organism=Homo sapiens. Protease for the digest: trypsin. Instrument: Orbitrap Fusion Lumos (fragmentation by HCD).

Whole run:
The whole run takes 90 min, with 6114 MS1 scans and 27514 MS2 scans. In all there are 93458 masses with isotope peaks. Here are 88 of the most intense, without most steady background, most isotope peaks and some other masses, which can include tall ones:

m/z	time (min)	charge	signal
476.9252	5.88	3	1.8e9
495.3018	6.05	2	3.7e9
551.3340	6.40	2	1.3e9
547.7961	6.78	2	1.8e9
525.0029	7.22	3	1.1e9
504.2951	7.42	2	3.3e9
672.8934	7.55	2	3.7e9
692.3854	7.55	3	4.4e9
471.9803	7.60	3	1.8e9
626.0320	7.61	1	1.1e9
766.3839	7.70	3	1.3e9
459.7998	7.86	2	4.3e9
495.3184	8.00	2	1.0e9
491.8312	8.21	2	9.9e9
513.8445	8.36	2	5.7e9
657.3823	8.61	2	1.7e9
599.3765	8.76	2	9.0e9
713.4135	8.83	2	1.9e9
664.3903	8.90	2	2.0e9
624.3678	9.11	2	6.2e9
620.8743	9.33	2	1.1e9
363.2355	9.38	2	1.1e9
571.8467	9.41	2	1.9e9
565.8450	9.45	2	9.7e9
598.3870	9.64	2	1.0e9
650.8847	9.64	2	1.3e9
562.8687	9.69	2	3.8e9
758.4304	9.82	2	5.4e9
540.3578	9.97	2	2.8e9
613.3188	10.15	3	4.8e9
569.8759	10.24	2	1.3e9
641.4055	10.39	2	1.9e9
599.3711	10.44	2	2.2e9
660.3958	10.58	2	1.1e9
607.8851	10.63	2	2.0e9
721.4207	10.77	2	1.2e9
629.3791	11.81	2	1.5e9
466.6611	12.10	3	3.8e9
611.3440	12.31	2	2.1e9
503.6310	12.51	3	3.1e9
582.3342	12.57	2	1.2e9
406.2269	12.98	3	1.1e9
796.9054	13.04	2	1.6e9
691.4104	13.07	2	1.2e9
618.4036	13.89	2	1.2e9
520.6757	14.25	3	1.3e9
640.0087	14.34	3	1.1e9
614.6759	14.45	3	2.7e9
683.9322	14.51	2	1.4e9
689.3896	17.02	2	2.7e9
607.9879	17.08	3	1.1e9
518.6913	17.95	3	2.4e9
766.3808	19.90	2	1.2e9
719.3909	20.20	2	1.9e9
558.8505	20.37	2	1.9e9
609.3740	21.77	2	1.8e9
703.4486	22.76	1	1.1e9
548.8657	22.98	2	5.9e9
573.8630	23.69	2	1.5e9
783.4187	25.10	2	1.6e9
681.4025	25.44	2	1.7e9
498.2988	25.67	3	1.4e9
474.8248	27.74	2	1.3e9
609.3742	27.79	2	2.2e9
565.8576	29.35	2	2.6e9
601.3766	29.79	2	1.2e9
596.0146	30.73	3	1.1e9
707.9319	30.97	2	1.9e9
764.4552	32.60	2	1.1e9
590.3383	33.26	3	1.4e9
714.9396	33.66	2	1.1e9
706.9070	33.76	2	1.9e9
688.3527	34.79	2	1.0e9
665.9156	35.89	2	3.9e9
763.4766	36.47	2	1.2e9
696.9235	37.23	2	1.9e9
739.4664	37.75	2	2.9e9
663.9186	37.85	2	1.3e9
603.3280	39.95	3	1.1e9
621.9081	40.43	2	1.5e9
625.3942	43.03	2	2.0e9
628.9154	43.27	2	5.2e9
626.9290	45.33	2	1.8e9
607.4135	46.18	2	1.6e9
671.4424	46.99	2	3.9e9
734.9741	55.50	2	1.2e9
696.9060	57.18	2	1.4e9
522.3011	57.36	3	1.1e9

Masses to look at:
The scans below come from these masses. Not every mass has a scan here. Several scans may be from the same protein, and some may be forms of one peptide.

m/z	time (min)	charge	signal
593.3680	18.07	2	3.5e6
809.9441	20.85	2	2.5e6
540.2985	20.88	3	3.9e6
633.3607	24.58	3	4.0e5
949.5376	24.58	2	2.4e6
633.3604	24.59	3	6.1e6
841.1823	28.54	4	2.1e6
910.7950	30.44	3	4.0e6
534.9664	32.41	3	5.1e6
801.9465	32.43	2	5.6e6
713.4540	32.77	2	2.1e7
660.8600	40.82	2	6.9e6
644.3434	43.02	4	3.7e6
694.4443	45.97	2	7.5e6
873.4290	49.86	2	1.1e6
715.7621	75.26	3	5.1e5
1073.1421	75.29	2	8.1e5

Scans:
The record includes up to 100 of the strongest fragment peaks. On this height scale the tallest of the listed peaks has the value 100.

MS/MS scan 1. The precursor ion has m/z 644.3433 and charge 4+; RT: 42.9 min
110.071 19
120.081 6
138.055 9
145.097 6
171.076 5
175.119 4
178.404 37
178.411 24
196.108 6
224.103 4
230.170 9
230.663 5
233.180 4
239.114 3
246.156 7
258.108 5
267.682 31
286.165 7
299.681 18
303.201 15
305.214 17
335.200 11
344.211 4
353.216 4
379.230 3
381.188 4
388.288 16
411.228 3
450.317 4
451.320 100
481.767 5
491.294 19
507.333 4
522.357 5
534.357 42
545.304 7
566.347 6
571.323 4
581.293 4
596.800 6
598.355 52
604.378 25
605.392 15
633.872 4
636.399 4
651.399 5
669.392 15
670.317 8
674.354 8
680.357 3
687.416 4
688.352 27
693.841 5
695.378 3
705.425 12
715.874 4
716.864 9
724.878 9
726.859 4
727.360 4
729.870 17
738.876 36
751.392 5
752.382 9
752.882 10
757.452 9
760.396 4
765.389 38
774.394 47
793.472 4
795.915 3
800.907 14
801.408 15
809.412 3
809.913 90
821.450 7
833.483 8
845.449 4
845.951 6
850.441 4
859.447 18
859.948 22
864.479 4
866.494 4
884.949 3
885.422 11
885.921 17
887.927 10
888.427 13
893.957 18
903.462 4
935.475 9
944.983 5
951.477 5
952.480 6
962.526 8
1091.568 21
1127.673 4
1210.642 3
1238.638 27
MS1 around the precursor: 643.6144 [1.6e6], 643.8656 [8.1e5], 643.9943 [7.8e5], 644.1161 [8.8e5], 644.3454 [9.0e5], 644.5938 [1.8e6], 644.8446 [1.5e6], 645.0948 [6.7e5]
Peptide: (+304.21)-WLTQEEFHTAAVSTAM(+15.99)K(+304.21) (0.99)
Identified fragments:
110.071,immonium H
120.081,immonium F
239.114,internal-HT
258.108,internal-QE
267.682,y2-CH4SO²⁺
299.681,y2²⁺
303.201,y3-CH4SO²⁺
305.214,tag ion
335.200,y3²⁺
381.188,internal-HTAA
451.320,y1
491.294,b1
534.357,y2-CH4SO
581.293,y13³⁺
598.355,y2
604.378,b2
605.392,y3-CH4SO
669.392,y3
687.416,b3-H2O
688.352,b8²⁺
705.425,b3
729.870,b9-H2O²⁺
738.876,b9²⁺
765.389,b10-H2O²⁺
774.394,b10²⁺
793.472,y5-CH4SO
800.907,b11-H2O²⁺
801.408,b11-H2O²⁺ 13C
809.913,b11²⁺
833.483,b4
850.441,b12-H2O²⁺
859.447,b12²⁺
859.948,b12²⁺ 13C
893.957,b13-H2O²⁺
935.475,y14²⁺
962.526,b5
1091.568,b6
1210.642,a7
1238.638,b7

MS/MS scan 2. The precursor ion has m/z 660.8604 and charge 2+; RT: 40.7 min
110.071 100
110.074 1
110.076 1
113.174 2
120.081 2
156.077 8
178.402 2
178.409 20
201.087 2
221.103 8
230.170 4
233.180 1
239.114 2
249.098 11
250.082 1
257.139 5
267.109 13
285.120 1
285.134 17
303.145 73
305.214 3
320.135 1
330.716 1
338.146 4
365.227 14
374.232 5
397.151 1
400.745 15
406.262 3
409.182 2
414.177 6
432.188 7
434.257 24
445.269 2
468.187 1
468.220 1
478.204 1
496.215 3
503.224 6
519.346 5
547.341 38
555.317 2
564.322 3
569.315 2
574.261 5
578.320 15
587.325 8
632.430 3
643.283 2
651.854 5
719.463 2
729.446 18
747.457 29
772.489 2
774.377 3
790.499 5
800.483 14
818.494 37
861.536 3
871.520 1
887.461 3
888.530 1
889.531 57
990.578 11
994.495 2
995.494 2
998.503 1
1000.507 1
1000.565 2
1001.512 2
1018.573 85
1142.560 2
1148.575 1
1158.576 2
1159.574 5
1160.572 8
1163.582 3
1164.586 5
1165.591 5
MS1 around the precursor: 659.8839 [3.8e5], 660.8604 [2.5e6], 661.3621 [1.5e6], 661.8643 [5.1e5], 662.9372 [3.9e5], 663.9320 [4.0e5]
Peptide: (+304.21)-EILSAAEHF (0.50) / (+304.21)-EIISAAEHF (0.50)
Identified fragments for the first candidate:
110.071,immonium H
120.081,immonium F
201.087,internal-AE
239.114,internal-EH-CO
249.098,internal-EH-H2O
267.109,internal-EH
285.134,y2-H2O
303.145,y2
305.214,tag ion
320.135,internal-AEH-H2O
338.146,internal-AEH
406.262,a1
409.182,internal-AAEH
414.177,y3-H2O
432.188,y3
434.257,b1
503.224,y4
519.346,a2
547.341,b2
569.315,b8-H2O²⁺
574.261,y5
578.320,b8²⁺
632.430,a3
643.283,y6-H2O
651.854,precursor-H2O²⁺
719.463,a4
729.446,b4-H2O
747.457,b4
774.377,y7
790.499,a5
800.483,b5-H2O
818.494,b5
861.536,a6
871.520,b6-H2O
887.461,y8
889.531,b6
990.578,a7
1000.565,b7-H2O
1018.573,b7

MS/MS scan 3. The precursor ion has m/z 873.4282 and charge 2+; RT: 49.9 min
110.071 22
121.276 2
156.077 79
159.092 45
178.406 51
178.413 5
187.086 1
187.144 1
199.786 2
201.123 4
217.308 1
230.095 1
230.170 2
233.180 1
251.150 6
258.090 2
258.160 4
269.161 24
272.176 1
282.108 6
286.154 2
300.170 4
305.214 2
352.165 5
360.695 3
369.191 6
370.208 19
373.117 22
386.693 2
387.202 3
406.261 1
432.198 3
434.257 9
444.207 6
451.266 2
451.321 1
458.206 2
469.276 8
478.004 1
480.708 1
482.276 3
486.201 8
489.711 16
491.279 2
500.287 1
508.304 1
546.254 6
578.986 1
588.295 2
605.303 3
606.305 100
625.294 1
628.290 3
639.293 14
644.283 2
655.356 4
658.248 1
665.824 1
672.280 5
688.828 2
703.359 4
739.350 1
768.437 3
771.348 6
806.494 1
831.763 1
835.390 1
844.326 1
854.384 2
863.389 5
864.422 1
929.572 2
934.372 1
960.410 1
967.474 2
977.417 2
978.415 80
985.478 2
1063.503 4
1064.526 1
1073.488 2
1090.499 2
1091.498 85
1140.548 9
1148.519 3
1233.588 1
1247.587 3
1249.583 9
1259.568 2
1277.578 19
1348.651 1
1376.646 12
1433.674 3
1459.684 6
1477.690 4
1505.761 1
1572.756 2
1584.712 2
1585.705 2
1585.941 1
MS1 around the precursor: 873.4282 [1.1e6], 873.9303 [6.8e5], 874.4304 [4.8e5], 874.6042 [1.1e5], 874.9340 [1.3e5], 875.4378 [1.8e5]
Peptide: (+304.21)-EGDPC(+57.02)DLWVTLH (0.99)
Identified fragments:
110.071,immonium H
156.077,y1
159.092,immonium W
201.123,internal-VT
230.095,internal-PC(+57.02)-CO
251.150,y2-H2O
258.090,internal-PC(+57.02)
258.160,internal-WV-CO
269.161,y2
272.176,internal-LW-CO
286.154,internal-WV
300.170,internal-LW
305.214,tag ion
369.191,internal-WVT-H2O
370.208,y3
373.117,internal-DPC(+57.02)
387.202,internal-WVT
406.261,a1
434.257,b1
451.266,y4-H2O
469.276,y4
486.201,internal-PC(+57.02)DL
491.279,b2
500.287,internal-LWVT
588.295,b3-H2O
606.305,b3
628.290,y10²⁺
655.356,y5
672.280,internal-PC(+57.02)DLW
703.359,b4
768.437,y6
771.348,internal-PC(+57.02)DLWV
835.390,a5
863.389,b5
864.422,precursor-H2O²⁺
960.410,b6-H2O
978.415,b6
1063.503,a7
1073.488,b7-H2O
1091.498,b7
1140.548,y9
1249.583,a8
1259.568,b8-H2O
1277.578,b8
1348.651,a9
1376.646,b9
1459.684,b10-H2O
1477.690,b10
1572.756,b11-H2O

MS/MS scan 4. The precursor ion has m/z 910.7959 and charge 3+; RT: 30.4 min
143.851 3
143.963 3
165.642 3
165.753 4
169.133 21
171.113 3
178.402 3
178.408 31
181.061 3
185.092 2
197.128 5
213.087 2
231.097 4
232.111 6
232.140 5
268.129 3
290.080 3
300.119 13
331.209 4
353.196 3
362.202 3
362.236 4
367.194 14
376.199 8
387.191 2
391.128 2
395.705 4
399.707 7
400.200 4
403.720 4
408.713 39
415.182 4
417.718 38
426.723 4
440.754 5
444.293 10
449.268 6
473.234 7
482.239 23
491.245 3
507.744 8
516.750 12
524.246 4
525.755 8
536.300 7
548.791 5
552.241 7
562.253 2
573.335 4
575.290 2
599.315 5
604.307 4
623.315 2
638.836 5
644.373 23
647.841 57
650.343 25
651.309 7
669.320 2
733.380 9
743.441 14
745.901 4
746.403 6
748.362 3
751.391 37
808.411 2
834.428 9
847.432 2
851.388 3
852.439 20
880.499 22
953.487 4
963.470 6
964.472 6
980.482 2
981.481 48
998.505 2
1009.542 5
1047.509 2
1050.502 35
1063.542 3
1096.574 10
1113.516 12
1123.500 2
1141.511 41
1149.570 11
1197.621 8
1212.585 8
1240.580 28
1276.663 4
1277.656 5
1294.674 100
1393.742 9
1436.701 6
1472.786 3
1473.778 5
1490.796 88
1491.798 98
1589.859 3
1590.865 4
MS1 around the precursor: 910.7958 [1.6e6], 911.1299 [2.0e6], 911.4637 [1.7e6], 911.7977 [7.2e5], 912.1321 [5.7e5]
Peptide: (+304.21)-GSSNTTEC(+57.02)VPVPTSEHVAEIVGR (0.99)
Identified fragments:
169.133,internal-VP-CO
171.113,internal-VA
197.128,internal-VP
213.087,internal-TE-H2O
231.097,internal-TE
232.140,y2
290.080,internal-EC(+57.02)
331.209,y3
362.236,b1
391.128,internal-TEC(+57.02)
415.182,internal-PTSE
440.754,y8²⁺
444.293,y4
449.268,b2
536.300,b3
548.791,y10²⁺
552.241,internal-PTSEH
573.335,y5
599.315,y11²⁺
638.836,y12-H2O²⁺
644.373,y6
647.841,y12²⁺
650.343,b4
651.309,internal-PTSEHV
733.380,b5-H2O
743.441,y7
745.901,y14²⁺
746.403,y14²⁺ 13C
751.391,b5
834.428,b6-H2O
852.439,b6
880.499,y8
953.487,a7
963.470,b7-H2O
964.472,b7-H2O 13C
981.481,b7
1009.542,y9
1096.574,y10
1113.516,a8
1123.500,b8-H2O
1141.511,b8
1197.621,y11
1212.585,a9
1240.580,b9
1276.663,y12-H2O
1277.656,y12-NH3
1294.674,y12
1393.742,y13
1436.701,b11
1472.786,y14-H2O
1473.778,y14-NH3
1490.796,y14
1491.798,y14 13C
1589.859,y15
1590.865,y15 13C

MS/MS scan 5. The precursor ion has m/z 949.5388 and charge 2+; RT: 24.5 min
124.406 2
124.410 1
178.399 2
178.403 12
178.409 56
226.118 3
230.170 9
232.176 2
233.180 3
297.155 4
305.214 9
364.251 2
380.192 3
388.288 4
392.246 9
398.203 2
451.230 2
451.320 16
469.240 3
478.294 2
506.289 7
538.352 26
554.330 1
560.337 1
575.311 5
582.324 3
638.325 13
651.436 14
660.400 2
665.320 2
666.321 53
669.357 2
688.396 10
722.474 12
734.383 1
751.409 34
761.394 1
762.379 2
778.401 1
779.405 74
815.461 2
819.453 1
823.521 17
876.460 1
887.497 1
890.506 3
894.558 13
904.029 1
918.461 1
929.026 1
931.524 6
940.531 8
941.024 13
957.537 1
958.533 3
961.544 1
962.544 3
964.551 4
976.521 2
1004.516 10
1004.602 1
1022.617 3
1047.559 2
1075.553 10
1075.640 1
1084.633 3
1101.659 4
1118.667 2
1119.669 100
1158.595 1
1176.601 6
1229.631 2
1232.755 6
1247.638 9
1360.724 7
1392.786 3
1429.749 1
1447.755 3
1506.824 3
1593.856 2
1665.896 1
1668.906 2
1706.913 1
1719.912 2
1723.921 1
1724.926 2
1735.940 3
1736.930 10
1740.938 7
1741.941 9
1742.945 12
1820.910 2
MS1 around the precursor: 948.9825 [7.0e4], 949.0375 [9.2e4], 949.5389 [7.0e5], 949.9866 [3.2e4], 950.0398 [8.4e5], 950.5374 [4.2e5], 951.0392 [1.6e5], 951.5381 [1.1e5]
Peptide: (+304.21)-SNC(+57.02)IPQATALSK(+304.21) (0.99)
Identified fragments:
226.118,internal-PQ
297.155,internal-PQA
305.214,tag ion
364.251,a1
392.246,b1
398.203,internal-PQAT
451.320,y1
469.240,internal-PQATA
478.294,a2
506.289,b2
538.352,y2
560.337,y8²⁺
582.324,internal-PQATAL
638.325,a3
651.436,y3
666.321,b3
722.474,y4
751.409,a4
761.394,b4-H2O
762.379,b4-NH3
779.405,b4
823.521,y5
876.460,b5
894.558,y6
940.531,precursor-H2O²⁺
941.024,precursor-NH3²⁺
976.521,a6
1004.516,b6
1004.602,y7-H2O
1022.617,y7
1047.559,a7
1075.553,b7
1101.659,y8-H2O
1119.669,y8
1158.595,b8-H2O
1176.601,b8
1229.631,b9-H2O
1232.755,y9
1247.638,b9
1360.724,b10
1392.786,y10
1429.749,b11-H2O
1447.755,b11
1506.824,y11

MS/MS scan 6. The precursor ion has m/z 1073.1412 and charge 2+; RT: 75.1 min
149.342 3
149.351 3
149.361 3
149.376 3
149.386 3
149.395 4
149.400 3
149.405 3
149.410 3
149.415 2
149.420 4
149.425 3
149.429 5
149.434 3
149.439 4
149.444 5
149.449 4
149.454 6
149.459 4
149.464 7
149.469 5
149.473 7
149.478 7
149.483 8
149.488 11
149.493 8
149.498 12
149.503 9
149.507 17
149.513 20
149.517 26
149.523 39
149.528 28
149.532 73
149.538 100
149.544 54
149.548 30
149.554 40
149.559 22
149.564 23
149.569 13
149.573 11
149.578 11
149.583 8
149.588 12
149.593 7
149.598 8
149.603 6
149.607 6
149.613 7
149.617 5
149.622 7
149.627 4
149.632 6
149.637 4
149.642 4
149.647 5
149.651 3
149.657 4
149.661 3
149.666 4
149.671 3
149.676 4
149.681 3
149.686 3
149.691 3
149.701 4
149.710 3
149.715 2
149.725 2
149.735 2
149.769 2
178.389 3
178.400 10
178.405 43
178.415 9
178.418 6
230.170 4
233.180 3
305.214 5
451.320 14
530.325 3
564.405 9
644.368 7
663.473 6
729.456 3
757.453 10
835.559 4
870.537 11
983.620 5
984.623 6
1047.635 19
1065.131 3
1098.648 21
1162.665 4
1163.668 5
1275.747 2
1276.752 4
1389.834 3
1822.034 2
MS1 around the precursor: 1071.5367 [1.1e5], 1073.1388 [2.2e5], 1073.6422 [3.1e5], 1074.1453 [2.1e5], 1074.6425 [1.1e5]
Peptide: (+304.21)-PQNLLLDPDTAVLK(+304.21) (0.90)
Identified fragments:
305.214,tag ion
451.320,y1
530.325,b2
564.405,y2
644.368,b3
663.473,y3
729.456,a4
757.453,b4
835.559,y5
870.537,b5
983.620,b6
984.623,b6 13C
1047.635,y7
1098.648,b7
1162.665,y8
1163.668,y8 13C
1275.747,y9

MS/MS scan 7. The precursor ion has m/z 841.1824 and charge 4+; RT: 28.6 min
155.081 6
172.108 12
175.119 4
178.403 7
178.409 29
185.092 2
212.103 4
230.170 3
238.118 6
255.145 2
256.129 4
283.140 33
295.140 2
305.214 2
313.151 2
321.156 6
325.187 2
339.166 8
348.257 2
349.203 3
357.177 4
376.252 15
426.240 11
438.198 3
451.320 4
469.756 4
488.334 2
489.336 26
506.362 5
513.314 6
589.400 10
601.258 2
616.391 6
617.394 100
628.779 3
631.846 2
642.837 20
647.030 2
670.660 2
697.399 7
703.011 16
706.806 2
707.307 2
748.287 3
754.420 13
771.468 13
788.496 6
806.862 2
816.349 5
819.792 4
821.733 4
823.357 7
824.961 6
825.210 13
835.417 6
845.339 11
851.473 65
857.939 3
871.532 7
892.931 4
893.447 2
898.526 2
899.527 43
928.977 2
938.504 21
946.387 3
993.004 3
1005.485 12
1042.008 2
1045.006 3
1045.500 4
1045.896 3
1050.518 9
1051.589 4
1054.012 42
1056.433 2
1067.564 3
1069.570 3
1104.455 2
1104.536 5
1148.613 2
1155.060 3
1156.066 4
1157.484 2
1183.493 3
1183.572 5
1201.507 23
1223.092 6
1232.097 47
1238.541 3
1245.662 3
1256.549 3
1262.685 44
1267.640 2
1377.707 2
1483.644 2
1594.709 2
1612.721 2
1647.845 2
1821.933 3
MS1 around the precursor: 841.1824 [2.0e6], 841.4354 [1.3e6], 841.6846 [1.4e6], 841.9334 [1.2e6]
Peptide: (+304.21)-ALQPGQPGTTPPQDAAQDPNLSPGPSPAVAR, carrying a sodium ion in place of a proton (+21.982 Da) at an undetermined site (0.90)
Identified fragments:
155.081,internal-PG
175.119,y1
185.092,internal-SP
212.103,internal-PN
238.118,internal-PGT-H2O
256.129,internal-PGT
283.140,internal-QPG
305.214,tag ion
325.187,internal-PNL
339.166,internal-SPGP
348.257,a1
349.203,y7²⁺
357.177,internal-PGTT
376.252,b1
426.240,y9²⁺
469.756,y10²⁺
489.336,b2
513.314,y5
589.400,a3
617.394,b3
631.846,y13²⁺
697.399,y7
754.420,y8
771.468,b5
851.473,y9
871.532,a6
892.931,y18²⁺
899.527,b6
938.504,y10
1005.485,y20²⁺
1045.006,y21-H2O²⁺
1045.500,y21-NH3²⁺
1051.589,y11
1054.012,y21²⁺
1104.536,y22²⁺
1148.613,y12-NH3
1155.060,y23²⁺
1183.572,y24²⁺
1223.092,y25-H2O²⁺
1232.097,y25²⁺
1245.662,y13-NH3
1262.685,y13
1377.707,y14
1647.845,y17

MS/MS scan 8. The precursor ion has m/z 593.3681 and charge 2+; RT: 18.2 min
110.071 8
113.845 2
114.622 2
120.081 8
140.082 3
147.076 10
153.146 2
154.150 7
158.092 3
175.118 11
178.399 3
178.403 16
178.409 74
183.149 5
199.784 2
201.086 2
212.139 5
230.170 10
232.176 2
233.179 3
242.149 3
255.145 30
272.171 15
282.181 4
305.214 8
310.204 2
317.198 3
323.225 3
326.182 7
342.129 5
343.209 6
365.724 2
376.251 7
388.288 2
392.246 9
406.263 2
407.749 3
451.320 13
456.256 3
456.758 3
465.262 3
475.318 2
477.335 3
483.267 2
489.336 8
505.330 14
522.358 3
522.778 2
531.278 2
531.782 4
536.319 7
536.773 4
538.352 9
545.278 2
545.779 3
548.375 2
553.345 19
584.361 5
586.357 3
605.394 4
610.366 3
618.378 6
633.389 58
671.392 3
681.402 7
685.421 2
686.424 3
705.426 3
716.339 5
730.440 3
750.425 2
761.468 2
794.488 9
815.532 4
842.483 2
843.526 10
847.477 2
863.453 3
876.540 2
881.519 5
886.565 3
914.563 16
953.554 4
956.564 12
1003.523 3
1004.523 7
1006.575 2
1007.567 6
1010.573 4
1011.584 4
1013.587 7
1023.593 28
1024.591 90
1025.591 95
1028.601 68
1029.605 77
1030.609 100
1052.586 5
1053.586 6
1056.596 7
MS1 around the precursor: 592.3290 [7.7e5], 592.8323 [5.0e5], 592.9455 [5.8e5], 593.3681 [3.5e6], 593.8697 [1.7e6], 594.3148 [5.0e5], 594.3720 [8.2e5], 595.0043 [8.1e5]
Peptide: (+304.21)-SLQPLAPR (0.99)
Identified fragments:
158.092,y1-NH3
175.118,y1
255.145,y2-NH3
272.171,y2
282.181,internal-PLA
305.214,tag ion
326.182,y3-NH3
343.209,y3
392.246,b1
477.335,a2
505.330,b2
536.319,y5-NH3
553.345,y5
584.361,precursor-H2O²⁺
605.394,a3
633.389,b3
681.402,y6
730.440,b4
794.488,y7
815.532,a5
843.526,b5
886.565,a6
914.563,b6

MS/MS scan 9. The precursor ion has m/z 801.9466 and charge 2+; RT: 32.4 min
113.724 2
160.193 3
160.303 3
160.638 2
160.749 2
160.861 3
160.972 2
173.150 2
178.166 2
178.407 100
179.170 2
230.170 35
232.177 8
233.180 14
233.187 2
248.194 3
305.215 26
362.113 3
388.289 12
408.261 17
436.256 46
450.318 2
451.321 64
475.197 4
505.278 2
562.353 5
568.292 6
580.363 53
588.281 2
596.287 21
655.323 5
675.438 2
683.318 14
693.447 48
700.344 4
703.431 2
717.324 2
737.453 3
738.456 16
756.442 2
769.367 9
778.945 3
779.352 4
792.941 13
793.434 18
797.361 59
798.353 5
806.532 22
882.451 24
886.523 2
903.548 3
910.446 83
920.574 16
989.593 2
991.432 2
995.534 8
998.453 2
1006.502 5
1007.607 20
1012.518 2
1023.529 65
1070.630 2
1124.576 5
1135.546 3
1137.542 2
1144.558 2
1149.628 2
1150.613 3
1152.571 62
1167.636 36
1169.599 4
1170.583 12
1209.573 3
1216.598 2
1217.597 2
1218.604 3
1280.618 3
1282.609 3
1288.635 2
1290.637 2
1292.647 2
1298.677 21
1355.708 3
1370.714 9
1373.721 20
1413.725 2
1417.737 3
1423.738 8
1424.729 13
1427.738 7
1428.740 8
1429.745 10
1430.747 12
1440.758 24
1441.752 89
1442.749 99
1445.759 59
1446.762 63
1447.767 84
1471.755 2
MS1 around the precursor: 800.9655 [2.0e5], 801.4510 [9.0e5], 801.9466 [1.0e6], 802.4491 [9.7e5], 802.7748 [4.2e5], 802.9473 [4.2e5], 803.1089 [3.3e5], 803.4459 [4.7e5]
Peptide: (+304.21)-MC(+57.02)SNLLEK(+304.21) (0.99)
Identified fragments:
305.215,tag ion
362.113,internal-C(+57.02)SN
408.261,a1
436.256,b1
451.321,y1
475.197,internal-C(+57.02)SNL
562.353,y2-H2O
568.292,a2
580.363,y2
596.287,b2
655.323,a3
675.438,y3-H2O
683.318,b3
693.447,y3
769.367,a4
779.352,b4-H2O
792.941,precursor-H2O²⁺
793.434,precursor-NH3²⁺
797.361,b4
806.532,y4
882.451,a5
903.548,y5-NH3
910.446,b5
920.574,y5
989.593,y6-H2O
995.534,a6
1006.502,b6-NH3
1007.607,y6
1023.529,b6
1124.576,a7
1135.546,b7-NH3
1149.628,y7-H2O
1150.613,y7-NH3
1152.571,b7
1167.636,y7

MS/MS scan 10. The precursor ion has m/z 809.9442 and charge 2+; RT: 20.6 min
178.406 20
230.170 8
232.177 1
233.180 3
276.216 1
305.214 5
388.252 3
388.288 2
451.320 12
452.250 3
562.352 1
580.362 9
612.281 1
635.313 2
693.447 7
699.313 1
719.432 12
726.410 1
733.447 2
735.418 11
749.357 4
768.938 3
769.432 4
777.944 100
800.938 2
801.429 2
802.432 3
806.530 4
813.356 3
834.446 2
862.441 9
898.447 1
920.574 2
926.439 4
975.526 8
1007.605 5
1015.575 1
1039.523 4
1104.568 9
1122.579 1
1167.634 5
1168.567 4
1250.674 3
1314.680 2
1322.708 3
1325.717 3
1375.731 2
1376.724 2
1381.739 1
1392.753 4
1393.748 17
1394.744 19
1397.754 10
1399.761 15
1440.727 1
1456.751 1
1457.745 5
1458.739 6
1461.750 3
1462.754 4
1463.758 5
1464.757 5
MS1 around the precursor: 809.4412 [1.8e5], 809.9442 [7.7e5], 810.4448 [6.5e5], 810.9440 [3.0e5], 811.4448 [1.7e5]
Compared with scan 9, the neutral mass is about 16.00 Da heavier. The peaks in common include that scan's y1, y2, y3, y4, y5, y6 and y7. Moved by the same mass: that scan's b1 to 452.250, b2 to 612.281, b3 to 699.313, b4 to 813.356, b5 to 926.439.
Peptide: (+304.21)-M(+15.99)C(+57.02)SNLLEK(+304.21) (0.99)
Identified fragments:
305.214,tag ion
451.320,y1
452.250,b1
562.352,y2-H2O
580.362,y2
612.281,b2
635.313,b3-CH4SO
693.447,y3
699.313,b3
749.357,b4-CH4SO
777.944,precursor-CH4SO²⁺
800.938,precursor-H2O²⁺
801.429,precursor-NH3²⁺
806.530,y4
813.356,b4
862.441,b5-CH4SO
898.447,a5
920.574,y5
926.439,b5
975.526,b6-CH4SO
1007.605,y6
1039.523,b6
1104.568,b7-CH4SO
1167.634,y7
1168.567,b7

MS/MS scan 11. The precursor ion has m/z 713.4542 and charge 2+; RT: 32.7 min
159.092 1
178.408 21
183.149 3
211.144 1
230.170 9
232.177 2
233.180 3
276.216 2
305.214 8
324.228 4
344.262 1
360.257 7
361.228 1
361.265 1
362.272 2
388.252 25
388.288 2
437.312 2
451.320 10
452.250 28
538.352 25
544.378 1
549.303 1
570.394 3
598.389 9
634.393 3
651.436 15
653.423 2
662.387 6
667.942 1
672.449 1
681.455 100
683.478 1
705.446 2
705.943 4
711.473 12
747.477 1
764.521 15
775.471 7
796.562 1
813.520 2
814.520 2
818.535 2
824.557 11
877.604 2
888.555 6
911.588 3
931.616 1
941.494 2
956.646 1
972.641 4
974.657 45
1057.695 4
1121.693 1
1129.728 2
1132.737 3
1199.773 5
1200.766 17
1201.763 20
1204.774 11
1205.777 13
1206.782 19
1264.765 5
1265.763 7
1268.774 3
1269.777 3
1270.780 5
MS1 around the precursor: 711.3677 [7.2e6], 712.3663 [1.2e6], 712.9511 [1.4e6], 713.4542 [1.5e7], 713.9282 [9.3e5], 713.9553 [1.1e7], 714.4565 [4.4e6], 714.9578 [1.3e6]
Peptide: (+304.21)-M(+15.99)PILISK(+304.21) (0.99)
Identified fragments:
305.214,tag ion
324.228,internal-PIL
437.312,internal-PILI
451.320,y1
452.250,b1
538.352,y2
549.303,b2
598.389,b3-CH4SO
634.393,a3
651.436,y3
662.387,b3
681.455,precursor-CH4SO²⁺
711.473,b4-CH4SO
747.477,a4
764.521,y4
775.471,b4
824.557,b5-CH4SO
877.604,y5
888.555,b5
911.588,b6-CH4SO
956.646,y6-H2O
974.657,y6

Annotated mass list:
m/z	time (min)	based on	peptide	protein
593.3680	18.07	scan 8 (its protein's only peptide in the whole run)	(+304.21)-SLQPLAPR	MVP (rests on one peptide)
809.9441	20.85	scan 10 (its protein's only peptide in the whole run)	(+304.21)-M(+15.99)C(+57.02)SNLLEK(+304.21)	MED8 (rests on one peptide)
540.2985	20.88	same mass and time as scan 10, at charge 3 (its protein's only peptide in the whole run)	(+304.21)-M(+15.99)C(+57.02)SNLLEK(+304.21)	MED8 (rests on one peptide)
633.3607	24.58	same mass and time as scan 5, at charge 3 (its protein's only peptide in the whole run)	(+304.21)-SNC(+57.02)IPQATALSK(+304.21)	RLF (rests on one peptide)
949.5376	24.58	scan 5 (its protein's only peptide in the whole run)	(+304.21)-SNC(+57.02)IPQATALSK(+304.21)	RLF (rests on one peptide)
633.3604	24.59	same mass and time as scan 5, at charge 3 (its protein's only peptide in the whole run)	(+304.21)-SNC(+57.02)IPQATALSK(+304.21)	RLF (rests on one peptide)
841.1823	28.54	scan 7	(+304.21)-ALQPGQPGTTPPQDAAQDPNLSPGPSPAVAR with a sodium ion in place of a proton (+21.982 Da) (unlocalised)	HSD11B2
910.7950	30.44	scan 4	(+304.21)-GSSNTTEC(+57.02)VPVPTSEHVAEIVGR	MEX3A
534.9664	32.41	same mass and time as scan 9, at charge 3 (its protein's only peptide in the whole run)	(+304.21)-MC(+57.02)SNLLEK(+304.21)	MED8 (rests on one peptide)
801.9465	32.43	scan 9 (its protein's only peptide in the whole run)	(+304.21)-MC(+57.02)SNLLEK(+304.21)	MED8 (rests on one peptide)
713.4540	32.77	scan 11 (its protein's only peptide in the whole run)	(+304.21)-M(+15.99)PILISK(+304.21)	SNTB2 (or a close relative) (rests on one peptide)
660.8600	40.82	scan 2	(+304.21)-EILSAAEHF (I or L uncertain)	MEX3A (or a close relative)
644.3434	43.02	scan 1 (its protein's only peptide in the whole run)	(+304.21)-WLTQEEFHTAAVSTAM(+15.99)K(+304.21)	MUTYH (rests on one peptide)
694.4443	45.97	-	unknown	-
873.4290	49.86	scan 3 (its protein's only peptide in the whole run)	(+304.21)-EGDPC(+57.02)DLWVTLH	EFCAB7 (rests on one peptide)
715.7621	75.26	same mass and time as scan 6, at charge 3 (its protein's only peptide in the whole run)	(+304.21)-PQNLLLDPDTAVLK(+304.21)	GSK3B (rests on one peptide)
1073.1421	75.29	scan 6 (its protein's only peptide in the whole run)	(+304.21)-PQNLLLDPDTAVLK(+304.21)	GSK3B (rests on one peptide)

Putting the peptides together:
- Scans 2 and 4: 2 peptides of RNA-binding protein MEX3A (MEX3A, A1L020). These scans cover residues 128-150 and 192-200 of its 520 residues. 1 of the peptides could also come from a close relative.